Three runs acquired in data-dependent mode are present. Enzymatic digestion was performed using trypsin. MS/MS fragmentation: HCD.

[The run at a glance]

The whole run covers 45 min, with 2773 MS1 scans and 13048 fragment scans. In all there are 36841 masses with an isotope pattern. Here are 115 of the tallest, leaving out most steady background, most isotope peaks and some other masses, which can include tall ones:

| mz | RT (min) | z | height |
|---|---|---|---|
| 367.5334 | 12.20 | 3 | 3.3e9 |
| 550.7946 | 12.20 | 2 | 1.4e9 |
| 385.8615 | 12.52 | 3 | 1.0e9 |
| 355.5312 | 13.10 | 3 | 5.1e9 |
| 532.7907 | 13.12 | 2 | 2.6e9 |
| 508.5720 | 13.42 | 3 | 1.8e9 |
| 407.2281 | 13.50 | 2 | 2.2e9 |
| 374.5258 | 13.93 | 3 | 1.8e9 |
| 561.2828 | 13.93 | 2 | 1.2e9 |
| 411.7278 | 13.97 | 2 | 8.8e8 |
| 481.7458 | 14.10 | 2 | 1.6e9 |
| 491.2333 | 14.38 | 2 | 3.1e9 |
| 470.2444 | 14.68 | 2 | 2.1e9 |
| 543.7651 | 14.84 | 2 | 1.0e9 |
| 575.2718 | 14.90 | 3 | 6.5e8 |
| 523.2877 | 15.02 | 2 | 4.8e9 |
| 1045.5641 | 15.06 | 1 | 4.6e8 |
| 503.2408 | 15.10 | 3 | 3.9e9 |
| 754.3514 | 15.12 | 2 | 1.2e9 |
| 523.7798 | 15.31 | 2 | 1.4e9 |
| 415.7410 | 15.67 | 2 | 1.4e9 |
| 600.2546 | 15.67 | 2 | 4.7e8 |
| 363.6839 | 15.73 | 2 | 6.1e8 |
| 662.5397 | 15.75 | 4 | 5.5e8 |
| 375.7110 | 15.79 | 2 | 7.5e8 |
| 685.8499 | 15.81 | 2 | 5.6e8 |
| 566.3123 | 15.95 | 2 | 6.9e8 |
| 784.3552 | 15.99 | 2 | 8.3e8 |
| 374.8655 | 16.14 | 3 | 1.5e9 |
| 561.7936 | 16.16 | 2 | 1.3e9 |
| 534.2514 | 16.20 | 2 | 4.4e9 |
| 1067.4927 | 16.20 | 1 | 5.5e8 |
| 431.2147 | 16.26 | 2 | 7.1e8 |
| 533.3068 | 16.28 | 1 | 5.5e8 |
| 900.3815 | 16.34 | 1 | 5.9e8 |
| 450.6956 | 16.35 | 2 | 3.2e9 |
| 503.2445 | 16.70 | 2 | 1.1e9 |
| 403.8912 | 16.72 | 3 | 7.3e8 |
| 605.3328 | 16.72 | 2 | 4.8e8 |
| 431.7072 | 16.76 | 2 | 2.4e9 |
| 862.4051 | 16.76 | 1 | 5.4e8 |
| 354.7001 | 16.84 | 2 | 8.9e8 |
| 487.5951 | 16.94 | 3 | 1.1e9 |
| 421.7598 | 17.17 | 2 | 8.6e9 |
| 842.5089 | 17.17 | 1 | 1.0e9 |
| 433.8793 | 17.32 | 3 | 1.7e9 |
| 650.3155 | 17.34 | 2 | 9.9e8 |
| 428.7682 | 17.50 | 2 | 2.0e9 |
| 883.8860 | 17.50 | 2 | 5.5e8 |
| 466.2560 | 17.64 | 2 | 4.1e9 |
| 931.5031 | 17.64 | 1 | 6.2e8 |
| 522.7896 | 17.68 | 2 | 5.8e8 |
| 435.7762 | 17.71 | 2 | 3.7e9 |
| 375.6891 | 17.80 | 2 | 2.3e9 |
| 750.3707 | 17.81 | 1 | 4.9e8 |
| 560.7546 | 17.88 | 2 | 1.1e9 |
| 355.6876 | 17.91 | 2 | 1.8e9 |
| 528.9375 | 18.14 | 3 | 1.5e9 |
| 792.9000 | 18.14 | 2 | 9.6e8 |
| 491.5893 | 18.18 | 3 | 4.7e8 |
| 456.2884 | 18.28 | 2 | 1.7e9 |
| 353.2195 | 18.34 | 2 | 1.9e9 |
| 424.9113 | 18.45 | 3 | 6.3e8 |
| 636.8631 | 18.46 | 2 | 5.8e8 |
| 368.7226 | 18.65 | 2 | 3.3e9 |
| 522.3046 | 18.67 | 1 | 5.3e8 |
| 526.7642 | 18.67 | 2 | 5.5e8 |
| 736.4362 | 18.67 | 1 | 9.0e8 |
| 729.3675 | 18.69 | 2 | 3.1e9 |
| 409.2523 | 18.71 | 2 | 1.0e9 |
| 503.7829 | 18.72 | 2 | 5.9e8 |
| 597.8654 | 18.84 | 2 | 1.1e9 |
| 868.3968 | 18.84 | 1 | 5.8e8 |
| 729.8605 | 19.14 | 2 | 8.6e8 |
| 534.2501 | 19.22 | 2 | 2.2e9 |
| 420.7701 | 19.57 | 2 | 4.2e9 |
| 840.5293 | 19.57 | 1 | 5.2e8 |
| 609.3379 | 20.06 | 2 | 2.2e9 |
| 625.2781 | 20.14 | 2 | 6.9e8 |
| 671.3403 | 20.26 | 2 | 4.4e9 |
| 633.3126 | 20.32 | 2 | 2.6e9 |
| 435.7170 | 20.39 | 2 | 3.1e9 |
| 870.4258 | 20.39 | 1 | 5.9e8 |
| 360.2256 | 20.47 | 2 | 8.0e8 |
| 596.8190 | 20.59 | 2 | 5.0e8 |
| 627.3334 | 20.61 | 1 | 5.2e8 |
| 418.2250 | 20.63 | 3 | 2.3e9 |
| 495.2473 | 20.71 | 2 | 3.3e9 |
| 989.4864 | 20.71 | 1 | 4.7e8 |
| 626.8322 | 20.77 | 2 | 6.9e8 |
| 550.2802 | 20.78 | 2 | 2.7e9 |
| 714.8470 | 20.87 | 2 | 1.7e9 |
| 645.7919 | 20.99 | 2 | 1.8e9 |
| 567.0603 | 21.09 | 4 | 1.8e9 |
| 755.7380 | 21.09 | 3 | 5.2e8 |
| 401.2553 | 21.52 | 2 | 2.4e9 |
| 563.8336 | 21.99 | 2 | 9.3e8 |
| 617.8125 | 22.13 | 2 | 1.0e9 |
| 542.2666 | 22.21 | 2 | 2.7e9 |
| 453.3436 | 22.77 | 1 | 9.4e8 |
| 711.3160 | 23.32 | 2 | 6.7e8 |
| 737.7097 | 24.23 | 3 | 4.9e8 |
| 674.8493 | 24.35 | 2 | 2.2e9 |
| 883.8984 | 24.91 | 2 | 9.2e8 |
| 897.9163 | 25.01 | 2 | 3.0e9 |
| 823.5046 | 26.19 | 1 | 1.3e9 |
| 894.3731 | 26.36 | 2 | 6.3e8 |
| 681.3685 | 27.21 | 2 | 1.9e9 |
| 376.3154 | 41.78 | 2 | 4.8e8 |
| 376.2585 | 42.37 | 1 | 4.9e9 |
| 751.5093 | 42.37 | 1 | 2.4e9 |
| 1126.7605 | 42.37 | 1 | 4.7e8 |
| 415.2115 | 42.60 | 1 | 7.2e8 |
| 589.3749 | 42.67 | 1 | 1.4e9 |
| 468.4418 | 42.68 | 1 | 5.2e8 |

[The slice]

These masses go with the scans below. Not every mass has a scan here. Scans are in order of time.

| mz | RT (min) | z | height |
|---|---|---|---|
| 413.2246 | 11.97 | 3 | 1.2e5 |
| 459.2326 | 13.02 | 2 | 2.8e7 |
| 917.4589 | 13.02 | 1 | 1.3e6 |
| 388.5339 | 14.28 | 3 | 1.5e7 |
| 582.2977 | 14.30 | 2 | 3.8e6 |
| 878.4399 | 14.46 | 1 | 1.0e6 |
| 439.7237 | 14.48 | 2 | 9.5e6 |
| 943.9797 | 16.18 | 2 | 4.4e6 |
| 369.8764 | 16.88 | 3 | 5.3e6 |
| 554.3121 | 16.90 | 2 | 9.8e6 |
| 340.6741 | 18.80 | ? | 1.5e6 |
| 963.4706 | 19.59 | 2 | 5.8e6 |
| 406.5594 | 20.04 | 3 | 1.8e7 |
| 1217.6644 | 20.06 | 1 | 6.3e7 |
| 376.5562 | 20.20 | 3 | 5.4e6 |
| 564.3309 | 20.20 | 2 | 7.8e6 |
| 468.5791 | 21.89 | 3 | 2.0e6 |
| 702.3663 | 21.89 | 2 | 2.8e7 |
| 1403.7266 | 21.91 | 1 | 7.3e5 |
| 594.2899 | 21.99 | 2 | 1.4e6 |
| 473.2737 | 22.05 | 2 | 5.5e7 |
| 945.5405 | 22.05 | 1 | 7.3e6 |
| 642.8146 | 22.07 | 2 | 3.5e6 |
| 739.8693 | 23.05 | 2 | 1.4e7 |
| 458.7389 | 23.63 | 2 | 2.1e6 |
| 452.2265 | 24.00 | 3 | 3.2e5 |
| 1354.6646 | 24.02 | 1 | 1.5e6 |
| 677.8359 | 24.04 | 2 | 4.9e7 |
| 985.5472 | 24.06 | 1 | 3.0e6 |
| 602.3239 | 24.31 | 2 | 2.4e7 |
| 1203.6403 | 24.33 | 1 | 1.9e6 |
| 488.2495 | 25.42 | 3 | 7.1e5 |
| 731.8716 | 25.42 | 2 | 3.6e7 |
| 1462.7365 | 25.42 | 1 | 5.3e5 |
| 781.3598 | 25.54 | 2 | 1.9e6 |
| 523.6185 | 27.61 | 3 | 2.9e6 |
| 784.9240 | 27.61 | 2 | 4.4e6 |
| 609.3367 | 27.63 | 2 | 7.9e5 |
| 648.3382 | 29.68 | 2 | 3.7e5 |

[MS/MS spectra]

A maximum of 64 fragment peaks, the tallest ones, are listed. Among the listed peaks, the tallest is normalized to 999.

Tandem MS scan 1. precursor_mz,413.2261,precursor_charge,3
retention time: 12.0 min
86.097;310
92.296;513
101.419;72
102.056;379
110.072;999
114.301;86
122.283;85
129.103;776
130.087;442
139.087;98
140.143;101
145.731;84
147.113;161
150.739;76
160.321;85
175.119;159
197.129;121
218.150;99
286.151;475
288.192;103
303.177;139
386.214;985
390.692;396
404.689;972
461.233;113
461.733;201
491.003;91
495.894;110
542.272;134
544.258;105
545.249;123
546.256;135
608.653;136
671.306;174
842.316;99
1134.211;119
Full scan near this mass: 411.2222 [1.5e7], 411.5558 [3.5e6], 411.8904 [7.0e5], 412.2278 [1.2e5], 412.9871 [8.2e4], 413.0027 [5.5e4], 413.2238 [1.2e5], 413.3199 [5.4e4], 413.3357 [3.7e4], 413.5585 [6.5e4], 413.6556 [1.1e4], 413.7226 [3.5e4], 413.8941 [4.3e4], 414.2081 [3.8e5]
Top candidate: ERAGQEHLVAK
Est. probability: 0.99
Matched peaks: 86.097 (immonium L/I); 102.056 (a1); 110.072 (immonium H); 129.103 (y1-H2O); 130.087 (y1-NH3); 147.113 (y1); 218.150 (y2); 286.151 (b2); 404.689 (b7(2+)); 461.233 (b8(2+)); 542.272 (b5); 671.306 (b6)

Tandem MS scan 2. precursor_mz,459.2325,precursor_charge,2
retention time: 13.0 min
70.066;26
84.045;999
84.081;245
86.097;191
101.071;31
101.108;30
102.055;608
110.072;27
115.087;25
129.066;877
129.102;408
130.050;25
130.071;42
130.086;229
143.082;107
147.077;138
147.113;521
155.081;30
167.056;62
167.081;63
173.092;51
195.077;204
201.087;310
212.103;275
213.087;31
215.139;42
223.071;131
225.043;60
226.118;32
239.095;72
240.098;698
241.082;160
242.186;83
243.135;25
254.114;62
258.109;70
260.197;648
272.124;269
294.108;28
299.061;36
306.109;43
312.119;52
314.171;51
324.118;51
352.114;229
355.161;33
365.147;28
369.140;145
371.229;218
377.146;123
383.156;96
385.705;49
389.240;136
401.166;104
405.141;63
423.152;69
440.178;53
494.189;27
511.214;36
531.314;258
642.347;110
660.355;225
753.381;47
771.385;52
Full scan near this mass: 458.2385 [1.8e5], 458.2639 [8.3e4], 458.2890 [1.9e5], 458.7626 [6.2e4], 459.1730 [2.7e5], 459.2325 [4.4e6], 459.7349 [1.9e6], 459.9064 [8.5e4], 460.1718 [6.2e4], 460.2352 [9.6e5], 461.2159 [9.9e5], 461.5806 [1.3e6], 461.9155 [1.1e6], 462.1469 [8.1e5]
Top candidate: EQEAAELK
Est. probability: 0.99
Matched peaks: 84.045 (immonium E-H2O); 84.081 (immonium K-NH3); 86.097 (immonium L/I); 101.071 (immonium Q); 101.108 (immonium K); 102.055 (a1); 115.087 (internal AA-CO); 129.102 (y1-H2O); 130.086 (y1-NH3); 143.082 (internal AA); 147.113 (y1); 173.092 (internal EA-CO); 201.087 (internal EA); 215.139 (internal EL-CO); 240.098 (b2-H2O); 241.082 (b2-NH3); 242.186 (y2-H2O); 243.135 (internal EL); 254.114 (internal EAA-H2O); 258.109 (b2); 260.197 (y2); 272.124 (internal EAA); 314.171 (internal AEL); 369.140 (b3-H2O); 371.229 (y3-H2O); 385.705 (y7-H2O(2+)); 389.240 (y3); 401.166 (internal EAAE); 440.178 (b4-H2O); 511.214 (b5-H2O); 531.314 (y5); 642.347 (y6-H2O); 660.355 (y6); 771.385 (y7-NH3)

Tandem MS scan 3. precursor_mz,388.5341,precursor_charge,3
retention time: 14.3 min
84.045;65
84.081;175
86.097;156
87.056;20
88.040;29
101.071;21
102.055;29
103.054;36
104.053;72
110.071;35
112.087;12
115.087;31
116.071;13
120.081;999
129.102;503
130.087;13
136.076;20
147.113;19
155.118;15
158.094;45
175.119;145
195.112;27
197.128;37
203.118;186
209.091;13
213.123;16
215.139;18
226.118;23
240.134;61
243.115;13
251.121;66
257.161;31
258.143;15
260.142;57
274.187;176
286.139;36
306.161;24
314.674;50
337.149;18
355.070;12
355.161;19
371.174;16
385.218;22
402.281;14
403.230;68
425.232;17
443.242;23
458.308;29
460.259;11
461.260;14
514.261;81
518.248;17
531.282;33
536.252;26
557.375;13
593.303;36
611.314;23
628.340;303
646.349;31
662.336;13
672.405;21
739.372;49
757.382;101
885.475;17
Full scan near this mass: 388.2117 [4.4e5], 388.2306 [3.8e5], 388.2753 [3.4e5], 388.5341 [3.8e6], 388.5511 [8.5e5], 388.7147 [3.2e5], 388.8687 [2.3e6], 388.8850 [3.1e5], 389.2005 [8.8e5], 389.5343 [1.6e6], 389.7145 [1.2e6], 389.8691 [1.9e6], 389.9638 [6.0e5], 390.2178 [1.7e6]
Top candidate: FMKEPQEVR
Est. probability: 0.99
Matched peaks: 84.045 (immonium E-H2O); 84.081 (immonium K-NH3); 101.071 (immonium Q); 102.055 (immonium E); 104.053 (immonium M); 112.087 (immonium R-NH3); 120.081 (immonium F); 158.094 (y1-NH3); 175.119 (y1); 226.118 (internal PQ); 240.134 (internal KE-H2O); 251.121 (a2); 257.161 (y2-NH3); 258.143 (internal KE); 260.142 (internal MK); 274.187 (y2); 306.161 (y5-NH3(2+)); 314.674 (y5(2+)); 337.149 (internal EPQ-H2O); 355.161 (internal EPQ); 385.218 (y3-H2O); 403.230 (y3); 443.242 (y7(2+)); 514.261 (y4-NH3); 531.282 (y4); 536.252 (b4); 611.314 (y5-NH3); 628.340 (y5); 739.372 (y6-H2O); 757.382 (y6); 885.475 (y7)

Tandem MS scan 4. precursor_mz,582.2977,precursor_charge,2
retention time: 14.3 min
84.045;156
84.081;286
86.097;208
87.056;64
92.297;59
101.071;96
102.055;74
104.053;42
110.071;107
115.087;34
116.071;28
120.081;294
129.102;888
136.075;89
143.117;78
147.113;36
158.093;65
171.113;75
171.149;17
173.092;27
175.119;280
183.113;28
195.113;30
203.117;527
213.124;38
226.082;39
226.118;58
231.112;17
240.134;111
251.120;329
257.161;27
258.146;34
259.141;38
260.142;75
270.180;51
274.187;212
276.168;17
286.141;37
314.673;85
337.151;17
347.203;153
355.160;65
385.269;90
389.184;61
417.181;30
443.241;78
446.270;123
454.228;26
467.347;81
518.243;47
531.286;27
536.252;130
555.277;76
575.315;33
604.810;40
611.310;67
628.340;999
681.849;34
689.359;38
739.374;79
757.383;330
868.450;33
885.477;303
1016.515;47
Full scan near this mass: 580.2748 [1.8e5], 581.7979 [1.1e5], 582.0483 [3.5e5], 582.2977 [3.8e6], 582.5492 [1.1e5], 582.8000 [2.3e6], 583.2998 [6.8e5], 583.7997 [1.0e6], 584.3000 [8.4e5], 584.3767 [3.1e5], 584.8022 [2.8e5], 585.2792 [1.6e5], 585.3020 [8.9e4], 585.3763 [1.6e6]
The same neutral mass as scan 3, at another charge and at about the same time. The peaks in common include that scan's y1, y2, y4, y5, y5(2+), y6, y7 and y7(2+).
Top candidate: FMKEPQEVR
Est. probability: 0.99
Matched peaks: 84.045 (immonium E-H2O); 84.081 (immonium K-NH3); 101.071 (immonium Q); 102.055 (immonium E); 104.053 (immonium M); 120.081 (immonium F); 158.093 (y1-NH3); 175.119 (y1); 226.118 (internal PQ); 240.134 (internal KE-H2O); 251.120 (a2); 257.161 (y2-NH3); 258.146 (internal KE); 260.142 (internal MK); 274.187 (y2); 314.673 (y5(2+)); 337.151 (internal EPQ-H2O); 355.160 (internal EPQ); 389.184 (internal MKE); 443.241 (y7(2+)); 454.228 (internal PQEV); 518.243 (b4-H2O); 531.286 (y4); 536.252 (b4); 611.310 (y5-NH3); 628.340 (y5); 739.374 (y6-H2O); 757.383 (y6); 868.450 (y7-NH3); 885.477 (y7); 1016.515 (y8)

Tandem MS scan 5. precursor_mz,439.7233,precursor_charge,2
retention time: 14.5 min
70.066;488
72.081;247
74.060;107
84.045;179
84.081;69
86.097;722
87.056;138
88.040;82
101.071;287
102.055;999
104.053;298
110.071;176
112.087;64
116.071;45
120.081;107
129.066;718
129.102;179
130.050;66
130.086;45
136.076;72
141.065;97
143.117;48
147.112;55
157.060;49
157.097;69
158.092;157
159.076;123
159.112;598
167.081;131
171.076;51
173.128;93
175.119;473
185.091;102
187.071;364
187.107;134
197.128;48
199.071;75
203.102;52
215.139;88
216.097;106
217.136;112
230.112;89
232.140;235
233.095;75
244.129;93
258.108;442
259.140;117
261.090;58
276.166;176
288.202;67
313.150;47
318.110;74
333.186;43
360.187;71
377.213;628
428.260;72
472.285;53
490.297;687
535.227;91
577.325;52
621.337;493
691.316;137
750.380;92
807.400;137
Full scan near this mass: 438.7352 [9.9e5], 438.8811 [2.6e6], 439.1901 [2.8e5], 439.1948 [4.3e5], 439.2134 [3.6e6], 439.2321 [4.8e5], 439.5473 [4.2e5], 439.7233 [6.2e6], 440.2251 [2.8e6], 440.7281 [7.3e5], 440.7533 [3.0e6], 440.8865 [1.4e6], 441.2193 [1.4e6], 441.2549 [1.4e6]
Top candidate: AGEMLTTR
Est. probability: 0.99
Matched peaks: 74.060 (immonium T); 84.045 (immonium E-H2O); 86.097 (immonium L/I); 101.071 (a2); 102.055 (immonium E); 104.053 (immonium M); 112.087 (immonium R-NH3); 129.066 (b2); 158.092 (y1-NH3); 159.076 (internal GE-CO); 175.119 (y1); 185.091 (internal TT-H2O); 187.071 (internal GE); 197.128 (internal LT-H2O); 203.102 (internal TT); 215.139 (internal LT); 230.112 (a3); 233.095 (internal EM-CO); 258.108 (b3); 259.140 (y2-NH3); 261.090 (internal EM); 276.166 (y2); 318.110 (internal GEM); 360.187 (y3-NH3); 377.213 (y3); 472.285 (y4-H2O); 490.297 (y4); 621.337 (y5); 750.380 (y6); 807.400 (y7)

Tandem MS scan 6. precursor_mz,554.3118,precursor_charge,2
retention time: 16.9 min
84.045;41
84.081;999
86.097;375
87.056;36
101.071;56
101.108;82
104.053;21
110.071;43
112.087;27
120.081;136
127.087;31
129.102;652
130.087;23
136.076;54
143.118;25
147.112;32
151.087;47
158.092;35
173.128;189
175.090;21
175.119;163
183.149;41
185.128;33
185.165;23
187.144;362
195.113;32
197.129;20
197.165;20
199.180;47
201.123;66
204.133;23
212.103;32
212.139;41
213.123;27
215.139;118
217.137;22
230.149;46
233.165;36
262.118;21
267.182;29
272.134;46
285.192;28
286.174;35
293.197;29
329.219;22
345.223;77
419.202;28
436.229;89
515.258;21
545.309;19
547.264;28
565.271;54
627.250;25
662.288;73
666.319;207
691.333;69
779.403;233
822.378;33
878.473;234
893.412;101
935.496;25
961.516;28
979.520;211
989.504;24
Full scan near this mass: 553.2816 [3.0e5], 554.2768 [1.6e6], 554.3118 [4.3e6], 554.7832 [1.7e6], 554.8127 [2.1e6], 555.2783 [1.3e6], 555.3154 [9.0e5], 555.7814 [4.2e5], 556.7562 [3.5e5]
Top candidate: KTVLTEFNR
Est. probability: 0.99
Matched peaks: 84.045 (immonium E-H2O); 84.081 (immonium K-NH3); 86.097 (immonium L/I); 87.056 (immonium N); 101.108 (a1); 112.087 (immonium R-NH3); 120.081 (immonium F); 158.092 (y1-NH3); 175.119 (y1); 212.139 (b2-H2O); 213.123 (b2-NH3); 230.149 (b2); 272.134 (y2-NH3); 329.219 (b3); 419.202 (y3-NH3); 436.229 (y3); 545.309 (parent-H2O(2+)); 547.264 (y4-H2O); 565.271 (y4); 666.319 (y5); 779.403 (y6); 878.473 (y7); 961.516 (y8-H2O); 979.520 (y8)

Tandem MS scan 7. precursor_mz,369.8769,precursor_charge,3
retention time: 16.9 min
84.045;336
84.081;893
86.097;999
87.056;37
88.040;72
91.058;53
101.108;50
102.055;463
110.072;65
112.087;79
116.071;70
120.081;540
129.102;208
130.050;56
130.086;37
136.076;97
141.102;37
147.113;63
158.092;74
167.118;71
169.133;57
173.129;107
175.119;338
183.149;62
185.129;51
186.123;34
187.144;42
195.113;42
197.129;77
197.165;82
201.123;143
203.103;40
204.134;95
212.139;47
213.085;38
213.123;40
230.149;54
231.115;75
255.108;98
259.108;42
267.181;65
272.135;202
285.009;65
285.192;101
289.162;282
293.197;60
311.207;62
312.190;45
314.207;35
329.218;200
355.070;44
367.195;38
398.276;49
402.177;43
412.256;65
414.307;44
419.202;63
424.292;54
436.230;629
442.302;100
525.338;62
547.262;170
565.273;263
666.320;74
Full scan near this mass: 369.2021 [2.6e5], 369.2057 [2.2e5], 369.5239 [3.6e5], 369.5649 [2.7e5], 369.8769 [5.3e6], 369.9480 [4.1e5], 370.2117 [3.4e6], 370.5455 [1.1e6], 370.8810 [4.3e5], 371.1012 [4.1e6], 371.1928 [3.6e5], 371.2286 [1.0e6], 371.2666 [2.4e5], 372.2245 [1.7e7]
Same neutral mass as scan 6, at another charge and at about the same time. The peaks in common include that scan's b2, b3, y1, y3, y4 and y5.
Top candidate: KTVLTEFNR
Est. probability: 0.99
Matched peaks: 84.045 (immonium E-H2O); 84.081 (immonium K-NH3); 86.097 (immonium L/I); 87.056 (immonium N); 101.108 (a1); 102.055 (immonium E); 112.087 (immonium R-NH3); 120.081 (immonium F); 158.092 (y1-NH3); 173.129 (internal TV-CO); 175.119 (y1); 201.123 (internal TV); 212.139 (b2-H2O); 213.123 (b2-NH3); 230.149 (b2); 272.135 (y2-NH3); 289.162 (y2); 311.207 (b3-H2O); 312.190 (b3-NH3); 314.207 (internal TVL); 329.218 (b3); 414.307 (a4); 419.202 (y3-NH3); 424.292 (b4-H2O); 436.230 (y3); 442.302 (b4); 525.338 (b5-H2O); 547.262 (y4-H2O); 565.273 (y4); 666.320 (y5)

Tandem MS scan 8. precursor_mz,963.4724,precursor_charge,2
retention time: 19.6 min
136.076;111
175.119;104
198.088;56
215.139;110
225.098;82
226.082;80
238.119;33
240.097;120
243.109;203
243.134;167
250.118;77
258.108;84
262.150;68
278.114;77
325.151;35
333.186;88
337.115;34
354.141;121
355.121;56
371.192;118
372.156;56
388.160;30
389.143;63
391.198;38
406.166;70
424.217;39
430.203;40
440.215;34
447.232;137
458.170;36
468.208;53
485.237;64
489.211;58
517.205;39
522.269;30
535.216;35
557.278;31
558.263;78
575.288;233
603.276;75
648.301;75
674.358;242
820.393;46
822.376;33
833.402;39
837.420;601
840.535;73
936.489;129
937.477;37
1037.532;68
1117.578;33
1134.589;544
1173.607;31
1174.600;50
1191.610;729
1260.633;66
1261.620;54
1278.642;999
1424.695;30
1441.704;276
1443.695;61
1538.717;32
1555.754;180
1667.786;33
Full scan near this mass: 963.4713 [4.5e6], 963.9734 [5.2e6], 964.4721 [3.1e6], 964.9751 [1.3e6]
Top candidate: IEQNYSGPTVYVQNASR
Est. probability: 0.99
Matched peaks: 136.076 (immonium Y); 175.119 (y1); 215.139 (a2); 240.097 (internal EQ-H2O); 243.109 (internal QN); 243.134 (b2); 250.118 (internal NY-CO); 258.108 (internal EQ); 262.150 (y2); 278.114 (internal NY); 333.186 (y3); 371.192 (b3); 391.198 (internal YVQ); 430.203 (y4-NH3); 447.232 (y4); 468.208 (b4-NH3); 485.237 (b4); 535.216 (internal EQNY); 557.278 (y5-H2O); 558.263 (y5-NH3); 575.288 (y5); 648.301 (b5); 674.358 (y6); 820.393 (y7-NH3); 833.402 (y15-H2O(2+)); 837.420 (y7); 936.489 (y8); 1037.532 (y9); 1134.589 (y10); 1173.607 (y11-H2O); 1191.610 (y11); 1260.633 (y12-H2O); 1261.620 (y12-NH3); 1278.642 (y12); 1441.704 (y13); 1538.717 (y14-NH3); 1555.754 (y14)

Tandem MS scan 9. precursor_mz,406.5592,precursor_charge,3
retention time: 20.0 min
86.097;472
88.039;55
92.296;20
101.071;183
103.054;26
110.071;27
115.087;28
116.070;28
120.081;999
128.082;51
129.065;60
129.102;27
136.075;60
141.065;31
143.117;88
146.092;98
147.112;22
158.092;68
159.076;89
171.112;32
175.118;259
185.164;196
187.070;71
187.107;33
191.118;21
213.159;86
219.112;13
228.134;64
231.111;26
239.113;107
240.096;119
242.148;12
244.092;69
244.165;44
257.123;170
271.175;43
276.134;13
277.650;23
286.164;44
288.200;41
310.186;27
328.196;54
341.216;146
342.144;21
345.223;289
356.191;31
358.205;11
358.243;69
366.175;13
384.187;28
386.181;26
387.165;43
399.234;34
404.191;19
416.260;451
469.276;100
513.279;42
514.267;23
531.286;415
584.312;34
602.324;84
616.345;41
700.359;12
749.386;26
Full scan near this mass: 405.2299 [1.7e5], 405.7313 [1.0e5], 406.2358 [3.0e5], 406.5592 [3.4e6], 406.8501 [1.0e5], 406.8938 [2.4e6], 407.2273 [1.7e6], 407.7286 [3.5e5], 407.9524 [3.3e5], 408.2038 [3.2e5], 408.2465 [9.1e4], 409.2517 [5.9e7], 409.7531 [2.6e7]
Top candidate: LVQQFADAGIR
Est. probability: 0.99
Matched peaks: 86.097 (immonium L/I); 88.039 (immonium D); 101.071 (immonium Q); 120.081 (immonium F); 129.065 (internal AG); 143.117 (internal GI-CO); 158.092 (y1-NH3); 159.076 (internal AD-CO); 171.112 (internal GI); 175.118 (y1); 185.164 (a2); 187.070 (internal AD); 191.118 (internal FA-CO); 213.159 (b2); 219.112 (internal FA); 228.134 (internal VQ); 242.148 (internal AGI); 244.092 (internal DAG); 257.123 (internal QQ); 271.175 (y2-NH3); 276.134 (internal QF); 288.200 (y2); 328.196 (y3-NH3); 341.216 (b3); 345.223 (y3); 356.191 (internal VQQ); 399.234 (y4-NH3); 404.191 (internal QQF); 416.260 (y4); 469.276 (b4); 513.279 (y5-H2O); 531.286 (y5); 584.312 (y6-H2O); 602.324 (y6); 616.345 (b5); 749.386 (y7)

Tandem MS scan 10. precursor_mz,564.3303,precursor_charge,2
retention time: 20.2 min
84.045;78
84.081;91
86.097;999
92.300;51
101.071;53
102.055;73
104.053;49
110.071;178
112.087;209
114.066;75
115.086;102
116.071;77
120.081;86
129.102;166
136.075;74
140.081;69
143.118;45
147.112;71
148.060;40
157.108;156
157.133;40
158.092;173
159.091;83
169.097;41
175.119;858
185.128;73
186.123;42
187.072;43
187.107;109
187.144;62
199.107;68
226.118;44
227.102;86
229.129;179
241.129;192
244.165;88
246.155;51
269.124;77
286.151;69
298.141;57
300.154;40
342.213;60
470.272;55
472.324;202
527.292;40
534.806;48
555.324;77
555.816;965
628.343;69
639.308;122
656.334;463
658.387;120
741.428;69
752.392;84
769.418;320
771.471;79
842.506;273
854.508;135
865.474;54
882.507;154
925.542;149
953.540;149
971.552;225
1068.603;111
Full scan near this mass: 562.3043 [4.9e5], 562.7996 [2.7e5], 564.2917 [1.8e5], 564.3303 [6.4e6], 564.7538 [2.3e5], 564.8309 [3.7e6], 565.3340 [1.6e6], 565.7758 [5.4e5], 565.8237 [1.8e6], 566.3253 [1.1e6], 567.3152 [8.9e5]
Top candidate: REALGELLAR
Est. probability: 0.99
Matched peaks: 84.045 (immonium E-H2O); 86.097 (immonium L/I); 102.055 (immonium E); 112.087 (immonium R-NH3); 157.108 (y1-H2O); 157.133 (internal AL-CO); 158.092 (y1-NH3); 175.119 (y1); 185.128 (internal AL); 187.072 (internal GE); 229.129 (y2-NH3); 246.155 (y2); 269.124 (b2-NH3); 286.151 (b2); 300.154 (internal LGE); 342.213 (y3-NH3); 470.272 (b4); 472.324 (y4); 527.292 (b5); 555.324 (parent-H2O(2+)); 555.816 (parent-NH3(2+)); 628.343 (a6); 639.308 (b6-NH3); 656.334 (b6); 658.387 (y6); 741.428 (a7); 752.392 (b7-NH3); 769.418 (b7); 771.471 (y7); 842.506 (y8); 854.508 (a8); 865.474 (b8-NH3); 882.507 (b8); 925.542 (a9); 953.540 (b9); 971.552 (y9)

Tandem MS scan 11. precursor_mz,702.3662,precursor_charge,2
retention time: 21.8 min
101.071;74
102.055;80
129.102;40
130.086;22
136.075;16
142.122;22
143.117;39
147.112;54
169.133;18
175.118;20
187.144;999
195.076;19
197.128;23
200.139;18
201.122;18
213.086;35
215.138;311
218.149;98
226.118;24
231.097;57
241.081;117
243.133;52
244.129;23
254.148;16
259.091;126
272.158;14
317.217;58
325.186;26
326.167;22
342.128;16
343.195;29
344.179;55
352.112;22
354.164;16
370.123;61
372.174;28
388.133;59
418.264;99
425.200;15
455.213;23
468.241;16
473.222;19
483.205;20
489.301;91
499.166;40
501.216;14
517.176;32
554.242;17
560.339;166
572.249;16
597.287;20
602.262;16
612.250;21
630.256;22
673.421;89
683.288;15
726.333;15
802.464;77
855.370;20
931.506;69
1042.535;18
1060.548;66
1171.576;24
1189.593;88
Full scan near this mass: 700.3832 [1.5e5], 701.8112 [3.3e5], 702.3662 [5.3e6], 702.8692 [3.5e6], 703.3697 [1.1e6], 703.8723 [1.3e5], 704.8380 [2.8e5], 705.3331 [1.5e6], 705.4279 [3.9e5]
Top candidate: TLEEEEIAATVAK
Est. probability: 0.99
Matched peaks: 102.055 (immonium E); 129.102 (y1-H2O); 130.086 (y1-NH3); 147.112 (y1); 187.144 (a2); 197.128 (b2-H2O); 200.139 (y2-H2O); 201.122 (y2-NH3); 215.138 (b2); 218.149 (y2); 226.118 (internal AAT-H2O); 231.097 (internal EE-CO); 241.081 (internal EE-H2O); 243.133 (internal LE); 244.129 (internal AAT); 259.091 (internal EE); 272.158 (y6-NH3(2+)); 317.217 (y3); 326.167 (b3-H2O); 343.195 (internal AATV); 344.179 (b3); 354.164 (internal LEE-H2O); 370.123 (internal EEE-H2O); 372.174 (internal LEE); 388.133 (internal EEE); 418.264 (y4); 455.213 (b4-H2O); 473.222 (b4); 489.301 (y5); 501.216 (internal LEEE); 517.176 (internal EEEE); 560.339 (y6); 602.262 (b5); 673.421 (y7); 802.464 (y8); 931.506 (y9); 1042.535 (y10-H2O); 1060.548 (y10); 1171.576 (y11-H2O); 1189.593 (y11)

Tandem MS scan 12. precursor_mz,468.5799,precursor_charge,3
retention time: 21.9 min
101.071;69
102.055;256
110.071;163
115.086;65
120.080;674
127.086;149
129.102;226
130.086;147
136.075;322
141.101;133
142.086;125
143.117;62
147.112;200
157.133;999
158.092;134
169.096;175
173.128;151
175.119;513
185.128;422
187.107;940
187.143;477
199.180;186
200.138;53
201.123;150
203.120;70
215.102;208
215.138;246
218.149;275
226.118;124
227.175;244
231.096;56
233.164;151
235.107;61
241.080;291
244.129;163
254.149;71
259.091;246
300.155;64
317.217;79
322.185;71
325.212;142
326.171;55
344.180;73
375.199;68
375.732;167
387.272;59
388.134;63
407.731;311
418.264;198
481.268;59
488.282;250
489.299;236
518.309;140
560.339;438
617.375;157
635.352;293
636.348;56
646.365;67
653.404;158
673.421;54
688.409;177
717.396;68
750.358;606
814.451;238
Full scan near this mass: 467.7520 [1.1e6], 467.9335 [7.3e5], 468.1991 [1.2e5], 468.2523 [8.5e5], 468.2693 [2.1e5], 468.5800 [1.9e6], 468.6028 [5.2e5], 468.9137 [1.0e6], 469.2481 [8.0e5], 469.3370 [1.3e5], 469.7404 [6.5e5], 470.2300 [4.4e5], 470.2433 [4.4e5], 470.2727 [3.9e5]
Same neutral mass as scan 11, at another charge and at about the same time. Shared peaks include scan 11's b3, y1, y2, y3, y4, y5, y6 and y7.
Top candidate: TLEEEEIAATVAK
Est. probability: 0.99
Matched peaks: 102.055 (immonium E); 129.102 (y1-H2O); 130.086 (y1-NH3); 147.112 (y1); 187.143 (a2); 200.138 (y2-H2O); 201.123 (y2-NH3); 215.138 (b2); 218.149 (y2); 317.217 (y3); 326.171 (b3-H2O); 344.180 (b3); 418.264 (y4); 489.299 (y5); 560.339 (y6); 673.421 (y7)
Probably mixed in: ALDFIAER (2+, m/z 467.75): 175.119 (y1); 185.128 (b2); 300.155 (b3); 375.199 (y3); 488.282 (y4); 635.352 (y5)

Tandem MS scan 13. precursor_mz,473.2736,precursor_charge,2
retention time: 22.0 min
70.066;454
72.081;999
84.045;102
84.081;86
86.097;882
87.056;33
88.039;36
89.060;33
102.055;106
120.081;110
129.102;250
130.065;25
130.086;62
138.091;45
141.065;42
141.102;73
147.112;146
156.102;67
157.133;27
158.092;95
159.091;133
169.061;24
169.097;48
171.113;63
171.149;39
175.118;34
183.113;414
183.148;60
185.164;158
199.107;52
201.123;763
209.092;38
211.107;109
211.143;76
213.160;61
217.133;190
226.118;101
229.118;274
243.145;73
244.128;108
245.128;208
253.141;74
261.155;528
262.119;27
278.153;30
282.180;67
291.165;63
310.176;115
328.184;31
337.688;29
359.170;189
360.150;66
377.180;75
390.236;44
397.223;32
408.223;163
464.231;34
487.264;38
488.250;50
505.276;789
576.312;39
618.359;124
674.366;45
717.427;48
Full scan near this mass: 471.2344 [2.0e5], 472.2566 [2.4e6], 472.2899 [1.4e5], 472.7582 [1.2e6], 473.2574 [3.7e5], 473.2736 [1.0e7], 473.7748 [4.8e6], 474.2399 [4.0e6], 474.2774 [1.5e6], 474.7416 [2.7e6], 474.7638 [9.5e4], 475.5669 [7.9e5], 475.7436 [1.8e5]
Top candidate: EVVLPFNK
Est. probability: 0.99
Matched peaks: 70.066 (immonium P); 72.081 (immonium V); 84.045 (immonium E-H2O); 84.081 (immonium K-NH3); 86.097 (immonium L/I); 87.056 (immonium N); 102.055 (a1); 120.081 (immonium F); 129.102 (y1-H2O); 130.086 (y1-NH3); 147.112 (y1); 183.148 (internal LP-CO); 185.164 (internal VL-CO); 201.123 (a2); 211.107 (b2-H2O); 211.143 (internal LP); 213.160 (internal VL); 217.133 (internal PF-CO); 229.118 (b2); 243.145 (y2-H2O); 244.128 (y2-NH3); 245.128 (internal PF); 253.141 (y4(2+)); 261.155 (y2); 262.119 (internal FN); 310.176 (b3-H2O); 328.184 (b3); 359.170 (internal PFN); 408.223 (y3); 487.264 (y4-H2O); 488.250 (y4-NH3); 505.276 (y4); 618.359 (y5); 717.427 (y6)

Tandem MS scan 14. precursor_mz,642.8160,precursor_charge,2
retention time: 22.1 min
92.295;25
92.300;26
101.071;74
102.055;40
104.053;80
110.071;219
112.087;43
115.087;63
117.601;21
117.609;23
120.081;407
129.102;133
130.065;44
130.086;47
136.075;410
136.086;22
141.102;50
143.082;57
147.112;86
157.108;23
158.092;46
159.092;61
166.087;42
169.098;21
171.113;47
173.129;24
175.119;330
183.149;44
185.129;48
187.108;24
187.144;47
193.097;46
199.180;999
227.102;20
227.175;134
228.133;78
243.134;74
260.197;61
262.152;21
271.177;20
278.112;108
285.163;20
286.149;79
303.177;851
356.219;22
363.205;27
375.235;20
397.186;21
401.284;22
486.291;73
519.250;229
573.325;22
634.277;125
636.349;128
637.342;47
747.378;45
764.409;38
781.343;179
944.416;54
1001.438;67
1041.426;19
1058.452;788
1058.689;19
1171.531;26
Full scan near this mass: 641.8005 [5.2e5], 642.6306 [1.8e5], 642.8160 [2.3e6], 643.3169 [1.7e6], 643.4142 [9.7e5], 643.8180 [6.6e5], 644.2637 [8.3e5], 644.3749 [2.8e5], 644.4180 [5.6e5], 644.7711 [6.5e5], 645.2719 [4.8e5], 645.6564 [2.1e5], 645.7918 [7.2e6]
Top candidate: LIGGYFDTDQR
Est. probability: 0.99
Matched peaks: 101.071 (immonium Q); 112.087 (immonium R-NH3); 120.081 (immonium F); 136.075 (immonium Y); 157.108 (y1-H2O); 158.092 (y1-NH3); 171.113 (internal IG); 175.119 (y1); 199.180 (a2); 227.175 (b2); 228.133 (internal IGG); 278.112 (internal GGY); 286.149 (y2-NH3); 303.177 (y2); 519.250 (y4); 634.277 (y5); 781.343 (y6); 944.416 (y7); 1001.438 (y8); 1041.426 (y9-NH3); 1058.452 (y9); 1171.531 (y10)

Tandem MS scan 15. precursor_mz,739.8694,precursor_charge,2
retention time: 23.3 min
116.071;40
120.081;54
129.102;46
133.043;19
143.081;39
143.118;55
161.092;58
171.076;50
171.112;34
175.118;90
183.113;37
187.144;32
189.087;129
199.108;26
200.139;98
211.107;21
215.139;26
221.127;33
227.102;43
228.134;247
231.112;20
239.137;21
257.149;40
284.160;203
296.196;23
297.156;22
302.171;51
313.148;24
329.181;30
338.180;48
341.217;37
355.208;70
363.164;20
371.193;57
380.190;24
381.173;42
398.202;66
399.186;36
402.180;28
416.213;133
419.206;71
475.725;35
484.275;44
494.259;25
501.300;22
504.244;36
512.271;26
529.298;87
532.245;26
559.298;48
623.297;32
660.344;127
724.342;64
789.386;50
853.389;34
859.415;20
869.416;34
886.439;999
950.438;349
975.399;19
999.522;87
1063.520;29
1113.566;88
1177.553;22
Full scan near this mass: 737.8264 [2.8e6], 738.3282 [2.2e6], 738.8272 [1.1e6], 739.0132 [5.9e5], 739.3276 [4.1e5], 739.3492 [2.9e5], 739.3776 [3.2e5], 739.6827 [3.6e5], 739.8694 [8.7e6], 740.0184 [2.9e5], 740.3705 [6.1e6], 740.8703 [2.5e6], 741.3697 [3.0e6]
Top candidate: STLNLPETGFPM(ox)R
Est. probability: 0.99
Matched peaks: 120.081 (immonium F); 161.092 (a2); 171.076 (b2-H2O); 175.118 (y1); 189.087 (b2); 284.160 (b3-H2O); 302.171 (b3); 329.181 (internal TLN); 341.217 (internal LNL); 355.208 (y3-CH4SO); 398.202 (b4-H2O); 399.186 (b4-NH3); 402.180 (y3-NH3); 416.213 (b4); 419.206 (y3); 475.725 (y8(2+)); 501.300 (a5); 512.271 (b5-NH3); 529.298 (b5); 559.298 (y5-CH4SO); 623.297 (y5); 660.344 (y6-CH4SO); 724.342 (y6); 789.386 (y7-CH4SO); 853.389 (y7); 886.439 (y8-CH4SO); 950.438 (y8); 999.522 (y9-CH4SO); 1063.520 (y9); 1113.566 (y10-CH4SO)

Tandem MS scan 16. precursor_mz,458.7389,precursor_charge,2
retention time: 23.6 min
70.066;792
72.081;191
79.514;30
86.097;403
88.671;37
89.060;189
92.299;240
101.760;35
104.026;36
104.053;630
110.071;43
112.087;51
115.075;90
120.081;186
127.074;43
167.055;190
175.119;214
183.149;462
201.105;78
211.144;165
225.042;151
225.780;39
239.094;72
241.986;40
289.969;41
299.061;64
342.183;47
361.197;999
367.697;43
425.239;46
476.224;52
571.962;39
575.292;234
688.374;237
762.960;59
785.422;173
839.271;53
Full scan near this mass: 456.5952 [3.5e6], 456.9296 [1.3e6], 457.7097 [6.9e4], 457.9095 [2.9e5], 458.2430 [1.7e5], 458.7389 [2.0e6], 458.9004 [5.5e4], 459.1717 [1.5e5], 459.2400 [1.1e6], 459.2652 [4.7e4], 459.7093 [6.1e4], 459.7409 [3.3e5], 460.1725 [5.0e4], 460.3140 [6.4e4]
Top candidate: MPIVDWR
Est. probability: 0.99
Matched peaks: 70.066 (immonium P); 72.081 (immonium V); 86.097 (immonium L/I); 104.053 (immonium M); 112.087 (immonium R-NH3); 175.119 (y1); 183.149 (internal PI-CO); 201.105 (a2); 211.144 (internal PI); 342.183 (b3); 361.197 (y2); 425.239 (internal PIVD); 476.224 (y3); 575.292 (y4); 688.374 (y5); 785.422 (y6)

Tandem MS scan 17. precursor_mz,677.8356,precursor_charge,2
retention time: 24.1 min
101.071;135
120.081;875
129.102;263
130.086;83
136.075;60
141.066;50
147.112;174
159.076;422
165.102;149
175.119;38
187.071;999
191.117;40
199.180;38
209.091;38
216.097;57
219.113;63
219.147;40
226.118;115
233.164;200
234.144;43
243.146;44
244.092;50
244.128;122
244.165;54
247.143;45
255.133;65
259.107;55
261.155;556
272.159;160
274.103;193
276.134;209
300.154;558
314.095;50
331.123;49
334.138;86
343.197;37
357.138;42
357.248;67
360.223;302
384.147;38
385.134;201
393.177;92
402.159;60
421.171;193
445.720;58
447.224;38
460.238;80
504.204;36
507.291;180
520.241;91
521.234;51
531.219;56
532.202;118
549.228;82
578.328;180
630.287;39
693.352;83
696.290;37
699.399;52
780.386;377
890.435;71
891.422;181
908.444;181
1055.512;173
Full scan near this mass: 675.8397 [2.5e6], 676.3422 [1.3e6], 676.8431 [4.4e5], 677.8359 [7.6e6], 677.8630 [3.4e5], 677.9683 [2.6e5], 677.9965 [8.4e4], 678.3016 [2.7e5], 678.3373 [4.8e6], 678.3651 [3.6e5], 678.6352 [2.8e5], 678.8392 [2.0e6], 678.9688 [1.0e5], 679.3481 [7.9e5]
Top candidate: DALFQSDAFVNK
Est. probability: 0.99
Matched peaks: 101.071 (immonium Q); 120.081 (immonium F); 129.102 (y1-H2O); 130.086 (y1-NH3); 147.112 (y1); 159.076 (a2); 187.071 (b2); 191.117 (internal AF-CO); 216.097 (internal QS); 219.113 (internal AF); 219.147 (internal FV-CO); 243.146 (y2-H2O); 244.128 (y2-NH3); 247.143 (internal FV); 261.155 (y2); 272.159 (a3); 274.103 (internal SDA); 276.134 (internal FQ); 300.154 (b3); 331.123 (internal QSD); 334.138 (internal DAF); 343.197 (y3-NH3); 360.223 (y3); 402.159 (internal QSDA); 421.171 (internal SDAF); 445.720 (y8-H2O(2+)); 447.224 (b4); 507.291 (y4); 578.328 (y5); 693.352 (y6); 780.386 (y7); 890.435 (y8-H2O); 891.422 (y8-NH3); 908.444 (y8); 1055.512 (y9)

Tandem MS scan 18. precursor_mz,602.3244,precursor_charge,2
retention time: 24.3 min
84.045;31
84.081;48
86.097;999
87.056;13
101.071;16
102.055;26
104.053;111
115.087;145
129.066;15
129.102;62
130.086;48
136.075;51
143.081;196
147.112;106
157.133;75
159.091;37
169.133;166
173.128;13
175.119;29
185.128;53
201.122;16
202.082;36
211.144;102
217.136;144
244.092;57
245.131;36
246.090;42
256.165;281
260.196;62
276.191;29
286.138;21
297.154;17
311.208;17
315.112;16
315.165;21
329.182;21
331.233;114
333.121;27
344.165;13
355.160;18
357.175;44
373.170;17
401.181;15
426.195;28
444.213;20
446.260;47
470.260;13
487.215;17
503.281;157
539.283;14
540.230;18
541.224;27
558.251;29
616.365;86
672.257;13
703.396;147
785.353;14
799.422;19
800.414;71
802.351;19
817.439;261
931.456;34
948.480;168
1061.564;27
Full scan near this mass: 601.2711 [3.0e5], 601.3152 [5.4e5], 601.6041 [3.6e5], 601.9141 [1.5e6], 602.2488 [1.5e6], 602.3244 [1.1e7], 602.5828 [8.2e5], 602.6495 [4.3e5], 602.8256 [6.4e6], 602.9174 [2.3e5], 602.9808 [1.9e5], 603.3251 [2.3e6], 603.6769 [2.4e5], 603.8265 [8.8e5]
Top candidate: AALMNSLGDALK
Est. probability: 0.99
Matched peaks: 84.081 (immonium K-NH3); 86.097 (immonium L/I); 87.056 (immonium N); 104.053 (immonium M); 115.087 (a2); 129.102 (y1-H2O); 130.086 (y1-NH3); 143.081 (b2); 147.112 (y1); 157.133 (internal AL-CO); 173.128 (internal SL-CO); 185.128 (internal AL); 201.122 (internal SL); 202.082 (internal NS); 217.136 (internal LM-CO); 244.092 (internal GDA); 245.131 (internal LM); 246.090 (internal MN); 256.165 (b3); 260.196 (y2); 286.138 (internal LGD); 297.154 (internal NSL-H2O); 315.112 (internal MNS-H2O); 315.165 (internal NSL); 331.233 (y3); 333.121 (internal MNS); 357.175 (internal LGDA); 373.170 (internal SLGD); 446.260 (y4); 503.281 (y5); 616.365 (y6); 703.396 (y7); 799.422 (y8-H2O); 800.414 (y8-NH3); 817.439 (y8); 931.456 (y9-NH3); 948.480 (y9); 1061.564 (y10)

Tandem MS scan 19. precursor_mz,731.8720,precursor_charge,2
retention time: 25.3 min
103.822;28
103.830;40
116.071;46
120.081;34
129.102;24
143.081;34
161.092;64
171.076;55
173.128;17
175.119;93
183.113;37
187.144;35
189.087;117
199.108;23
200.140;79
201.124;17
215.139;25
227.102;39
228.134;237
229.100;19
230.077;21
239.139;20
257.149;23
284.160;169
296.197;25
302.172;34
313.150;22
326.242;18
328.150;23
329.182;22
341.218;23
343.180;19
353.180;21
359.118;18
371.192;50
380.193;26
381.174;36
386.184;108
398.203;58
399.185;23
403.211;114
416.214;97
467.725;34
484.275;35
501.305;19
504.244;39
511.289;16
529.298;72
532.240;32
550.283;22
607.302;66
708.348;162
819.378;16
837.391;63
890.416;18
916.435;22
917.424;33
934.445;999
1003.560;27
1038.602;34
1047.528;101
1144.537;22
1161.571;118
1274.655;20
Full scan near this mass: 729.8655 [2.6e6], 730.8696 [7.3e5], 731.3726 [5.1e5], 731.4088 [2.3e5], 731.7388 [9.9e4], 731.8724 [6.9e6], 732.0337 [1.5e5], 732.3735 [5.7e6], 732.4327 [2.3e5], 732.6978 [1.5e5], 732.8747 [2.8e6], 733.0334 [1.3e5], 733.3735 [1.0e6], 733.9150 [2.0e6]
Relative to scan 15, the neutral mass is about 15.99 Da lighter. Shared peaks include that scan's b2, b3, b4, b5 and y1. Moved by the same mass: scan 15's y3 to 403.211, y5 to 607.302, y6 to 708.348, y7 to 837.391, y8 to 934.445.
Top candidate: STLNLPETGFPMR
Est. probability: 0.99
Matched peaks: 120.081 (immonium F); 161.092 (a2); 171.076 (b2-H2O); 175.119 (y1); 187.144 (internal TL-CO); 189.087 (b2); 199.108 (internal PE-CO); 200.140 (internal LN-CO); 215.139 (internal TL); 227.102 (internal PE); 228.134 (internal LN); 229.100 (internal PM); 284.160 (b3-H2O); 302.172 (b3); 328.150 (internal PET); 329.182 (internal TLN); 341.218 (internal LNL); 386.184 (y3-NH3); 398.203 (b4-H2O); 399.185 (b4-NH3); 403.211 (y3); 416.214 (b4); 467.725 (y8(2+)); 501.305 (a5); 511.289 (b5-H2O); 529.298 (b5); 532.240 (internal PETGF); 550.283 (y4); 607.302 (y5); 708.348 (y6); 819.378 (y7-H2O); 837.391 (y7); 916.435 (y8-H2O); 917.424 (y8-NH3); 934.445 (y8); 1047.528 (y9); 1144.537 (y10-NH3); 1161.571 (y10); 1274.655 (y11)

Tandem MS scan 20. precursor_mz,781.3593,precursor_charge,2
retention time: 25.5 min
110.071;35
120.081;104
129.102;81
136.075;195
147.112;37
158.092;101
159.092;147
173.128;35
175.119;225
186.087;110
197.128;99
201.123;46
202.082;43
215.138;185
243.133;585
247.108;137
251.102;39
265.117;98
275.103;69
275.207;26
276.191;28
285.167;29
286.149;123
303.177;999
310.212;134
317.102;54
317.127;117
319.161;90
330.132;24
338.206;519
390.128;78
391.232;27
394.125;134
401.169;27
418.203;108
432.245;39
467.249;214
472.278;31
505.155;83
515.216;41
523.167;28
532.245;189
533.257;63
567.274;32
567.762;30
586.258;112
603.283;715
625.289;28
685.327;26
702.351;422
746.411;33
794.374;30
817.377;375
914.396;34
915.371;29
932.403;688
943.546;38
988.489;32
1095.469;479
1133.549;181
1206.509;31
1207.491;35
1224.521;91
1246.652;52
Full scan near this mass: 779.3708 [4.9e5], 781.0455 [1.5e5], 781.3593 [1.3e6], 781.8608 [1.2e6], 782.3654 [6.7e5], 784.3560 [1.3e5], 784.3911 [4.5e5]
Top candidate: (pyro)-QLLEYDDVANDQR
Est. probability: 0.99
Matched peaks: 136.075 (immonium Y); 158.092 (y1-NH3); 175.119 (y1); 186.087 (internal AN); 197.128 (a2); 215.138 (internal LE-CO); 243.133 (internal LE); 285.167 (y2-H2O); 286.149 (y2-NH3); 303.177 (y2); 310.212 (a3); 338.206 (b3); 394.125 (internal YDD); 401.169 (internal DDVA); 418.203 (y3); 467.249 (b4); 515.216 (y4-NH3); 523.167 (internal EYDD); 532.245 (y4); 586.258 (y5-NH3); 603.283 (y5); 685.327 (y6-NH3); 702.351 (y6); 817.377 (y7); 914.396 (y8-H2O); 915.371 (y8-NH3); 932.403 (y8); 1095.469 (y9); 1206.509 (y10-H2O); 1207.491 (y10-NH3)

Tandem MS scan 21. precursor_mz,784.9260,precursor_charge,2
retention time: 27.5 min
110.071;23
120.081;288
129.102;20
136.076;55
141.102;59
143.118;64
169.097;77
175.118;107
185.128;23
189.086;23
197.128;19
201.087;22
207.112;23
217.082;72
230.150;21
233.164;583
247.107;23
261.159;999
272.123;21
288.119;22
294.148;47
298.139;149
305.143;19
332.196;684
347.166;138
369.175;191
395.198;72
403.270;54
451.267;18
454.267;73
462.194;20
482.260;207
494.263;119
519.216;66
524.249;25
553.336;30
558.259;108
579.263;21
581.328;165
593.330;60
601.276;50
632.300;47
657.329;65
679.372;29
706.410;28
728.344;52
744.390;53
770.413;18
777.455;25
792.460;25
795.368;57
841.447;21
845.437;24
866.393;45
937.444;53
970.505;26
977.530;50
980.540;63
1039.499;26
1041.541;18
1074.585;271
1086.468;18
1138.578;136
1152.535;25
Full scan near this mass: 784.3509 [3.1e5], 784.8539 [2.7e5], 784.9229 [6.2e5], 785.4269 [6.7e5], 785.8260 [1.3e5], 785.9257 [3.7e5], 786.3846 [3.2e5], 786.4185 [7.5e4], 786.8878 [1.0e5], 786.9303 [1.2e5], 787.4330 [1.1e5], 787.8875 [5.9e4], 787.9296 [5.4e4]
Top candidate: FLAVPAEALVYTM(ox)K
Est. probability: 0.99
Matched peaks: 120.081 (immonium F); 129.102 (y1-H2O); 136.076 (immonium Y); 141.102 (internal PA-CO); 169.097 (internal PA); 185.128 (internal LA); 197.128 (internal VP); 201.087 (internal AE); 230.150 (y2-CH4SO); 233.164 (a2); 261.159 (b2); 272.123 (internal AEA); 294.148 (y2); 298.139 (internal PAE); 332.196 (b3); 369.175 (internal PAEA); 395.198 (y3); 482.260 (internal PAEAL); 494.263 (y4-CH4SO); 558.259 (y4); 581.328 (internal PAEALV); 593.330 (y5-CH4SO); 657.329 (y5); 706.410 (y6-CH4SO); 770.413 (y6); 777.455 (y7-CH4SO); 841.447 (y7); 970.505 (y8); 977.530 (y9-CH4SO); 1041.541 (y9); 1074.585 (y10-CH4SO); 1138.578 (y10)

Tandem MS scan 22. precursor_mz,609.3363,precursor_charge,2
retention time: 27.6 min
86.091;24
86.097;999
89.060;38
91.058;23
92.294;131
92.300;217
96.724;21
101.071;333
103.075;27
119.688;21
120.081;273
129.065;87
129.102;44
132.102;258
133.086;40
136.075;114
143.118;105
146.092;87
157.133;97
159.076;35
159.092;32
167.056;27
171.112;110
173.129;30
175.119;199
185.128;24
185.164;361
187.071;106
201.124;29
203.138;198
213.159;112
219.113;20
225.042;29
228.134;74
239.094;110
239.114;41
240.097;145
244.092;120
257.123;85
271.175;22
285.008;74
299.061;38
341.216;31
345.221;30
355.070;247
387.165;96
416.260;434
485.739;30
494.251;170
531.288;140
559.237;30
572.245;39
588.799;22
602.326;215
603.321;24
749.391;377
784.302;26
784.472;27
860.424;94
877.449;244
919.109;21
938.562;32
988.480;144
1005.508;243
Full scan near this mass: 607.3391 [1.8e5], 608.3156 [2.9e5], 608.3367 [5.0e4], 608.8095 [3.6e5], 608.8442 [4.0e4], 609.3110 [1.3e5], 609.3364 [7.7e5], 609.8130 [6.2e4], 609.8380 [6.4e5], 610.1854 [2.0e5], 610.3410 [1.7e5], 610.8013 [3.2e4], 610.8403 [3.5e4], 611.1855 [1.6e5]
The same neutral mass as scan 9, in a different charge state, but 8 min later. Shared peaks include scan 9's b2, b3, y1, y3, y4, y5, y6 and y7.
Top candidate: LVQQFADAGIR
Est. probability: 0.99
Matched peaks: 86.097 (immonium L/I); 101.071 (immonium Q); 120.081 (immonium F); 129.065 (internal AG); 143.118 (internal GI-CO); 159.076 (internal AD-CO); 171.112 (internal GI); 175.119 (y1); 185.164 (a2); 187.071 (internal AD); 213.159 (b2); 219.113 (internal FA); 228.134 (internal VQ); 244.092 (internal DAG); 257.123 (internal QQ); 271.175 (y2-NH3); 341.216 (b3); 345.221 (y3); 416.260 (y4); 494.251 (y9-H2O(2+)); 531.288 (y5); 602.326 (y6); 749.391 (y7); 860.424 (y8-NH3); 877.449 (y8); 988.480 (y9-NH3); 1005.508 (y9)

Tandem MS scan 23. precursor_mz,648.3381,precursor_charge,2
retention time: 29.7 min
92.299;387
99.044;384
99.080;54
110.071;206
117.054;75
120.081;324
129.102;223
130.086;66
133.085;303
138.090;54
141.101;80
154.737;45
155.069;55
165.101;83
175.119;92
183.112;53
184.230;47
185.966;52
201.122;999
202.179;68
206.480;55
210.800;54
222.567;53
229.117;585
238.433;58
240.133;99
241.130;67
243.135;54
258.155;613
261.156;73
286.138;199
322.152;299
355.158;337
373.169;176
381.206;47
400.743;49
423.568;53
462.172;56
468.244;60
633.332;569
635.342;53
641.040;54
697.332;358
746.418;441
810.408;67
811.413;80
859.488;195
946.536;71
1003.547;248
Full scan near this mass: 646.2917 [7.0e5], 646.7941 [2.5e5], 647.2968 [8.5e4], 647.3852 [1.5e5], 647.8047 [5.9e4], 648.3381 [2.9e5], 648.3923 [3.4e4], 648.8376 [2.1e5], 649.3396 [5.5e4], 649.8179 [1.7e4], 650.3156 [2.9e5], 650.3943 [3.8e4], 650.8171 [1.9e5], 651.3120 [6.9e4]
Top candidate: DLGSLIFIDM(ox)R
Est. probability: 0.99
Matched peaks: 120.081 (immonium F); 175.119 (y1); 201.122 (a2); 229.117 (b2); 258.155 (y2-CH4SO); 261.156 (internal IF); 286.138 (b3); 322.152 (y2); 355.158 (b4-H2O); 373.169 (b4); 468.244 (b5-H2O); 633.332 (y5-CH4SO); 697.332 (y5); 746.418 (y6-CH4SO); 810.408 (y6); 859.488 (b8); 1003.547 (y9-CH4SO)

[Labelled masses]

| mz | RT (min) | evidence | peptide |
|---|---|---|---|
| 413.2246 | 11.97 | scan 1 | ERAGQEHLVAK |
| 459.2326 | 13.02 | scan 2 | EQEAAELK |
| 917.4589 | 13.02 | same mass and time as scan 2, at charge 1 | EQEAAELK |
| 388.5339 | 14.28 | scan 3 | FMKEPQEVR |
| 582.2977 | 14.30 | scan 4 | FMKEPQEVR |
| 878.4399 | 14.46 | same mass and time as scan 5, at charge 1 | AGEMLTTR |
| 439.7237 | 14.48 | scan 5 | AGEMLTTR |
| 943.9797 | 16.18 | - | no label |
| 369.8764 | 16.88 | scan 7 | KTVLTEFNR |
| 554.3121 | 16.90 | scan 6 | KTVLTEFNR |
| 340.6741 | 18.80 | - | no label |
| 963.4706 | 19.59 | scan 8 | IEQNYSGPTVYVQNASR |
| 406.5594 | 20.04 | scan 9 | LVQQFADAGIR |
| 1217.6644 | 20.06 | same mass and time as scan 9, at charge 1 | LVQQFADAGIR |
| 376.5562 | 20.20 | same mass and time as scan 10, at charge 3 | REALGELLAR |
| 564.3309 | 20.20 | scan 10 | REALGELLAR |
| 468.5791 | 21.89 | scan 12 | TLEEEEIAATVAK |
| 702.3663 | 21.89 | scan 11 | TLEEEEIAATVAK |
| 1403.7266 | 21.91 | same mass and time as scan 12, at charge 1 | TLEEEEIAATVAK |
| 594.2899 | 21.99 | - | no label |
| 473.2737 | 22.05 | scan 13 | EVVLPFNK |
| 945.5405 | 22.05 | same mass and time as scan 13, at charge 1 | EVVLPFNK |
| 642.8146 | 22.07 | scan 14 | LIGGYFDTDQR |
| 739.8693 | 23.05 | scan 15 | STLNLPETGFPM(ox)R |
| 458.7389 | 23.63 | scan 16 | MPIVDWR |
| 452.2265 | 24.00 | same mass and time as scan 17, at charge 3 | DALFQSDAFVNK |
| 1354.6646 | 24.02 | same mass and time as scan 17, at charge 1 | DALFQSDAFVNK |
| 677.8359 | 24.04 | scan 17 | DALFQSDAFVNK |
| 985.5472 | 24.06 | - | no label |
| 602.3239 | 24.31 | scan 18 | AALMNSLGDALK |
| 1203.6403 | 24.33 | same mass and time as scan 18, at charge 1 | AALMNSLGDALK |
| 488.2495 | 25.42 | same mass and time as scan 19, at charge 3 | STLNLPETGFPMR |
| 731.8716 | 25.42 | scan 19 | STLNLPETGFPMR |
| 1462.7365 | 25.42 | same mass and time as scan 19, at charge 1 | STLNLPETGFPMR |
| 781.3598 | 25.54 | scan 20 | (pyro)-QLLEYDDVANDQR |
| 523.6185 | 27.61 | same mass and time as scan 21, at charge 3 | FLAVPAEALVYTM(ox)K |
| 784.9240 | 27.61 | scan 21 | FLAVPAEALVYTM(ox)K |
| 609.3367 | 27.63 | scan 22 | LVQQFADAGIR |
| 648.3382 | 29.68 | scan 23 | DLGSLIFIDM(ox)R |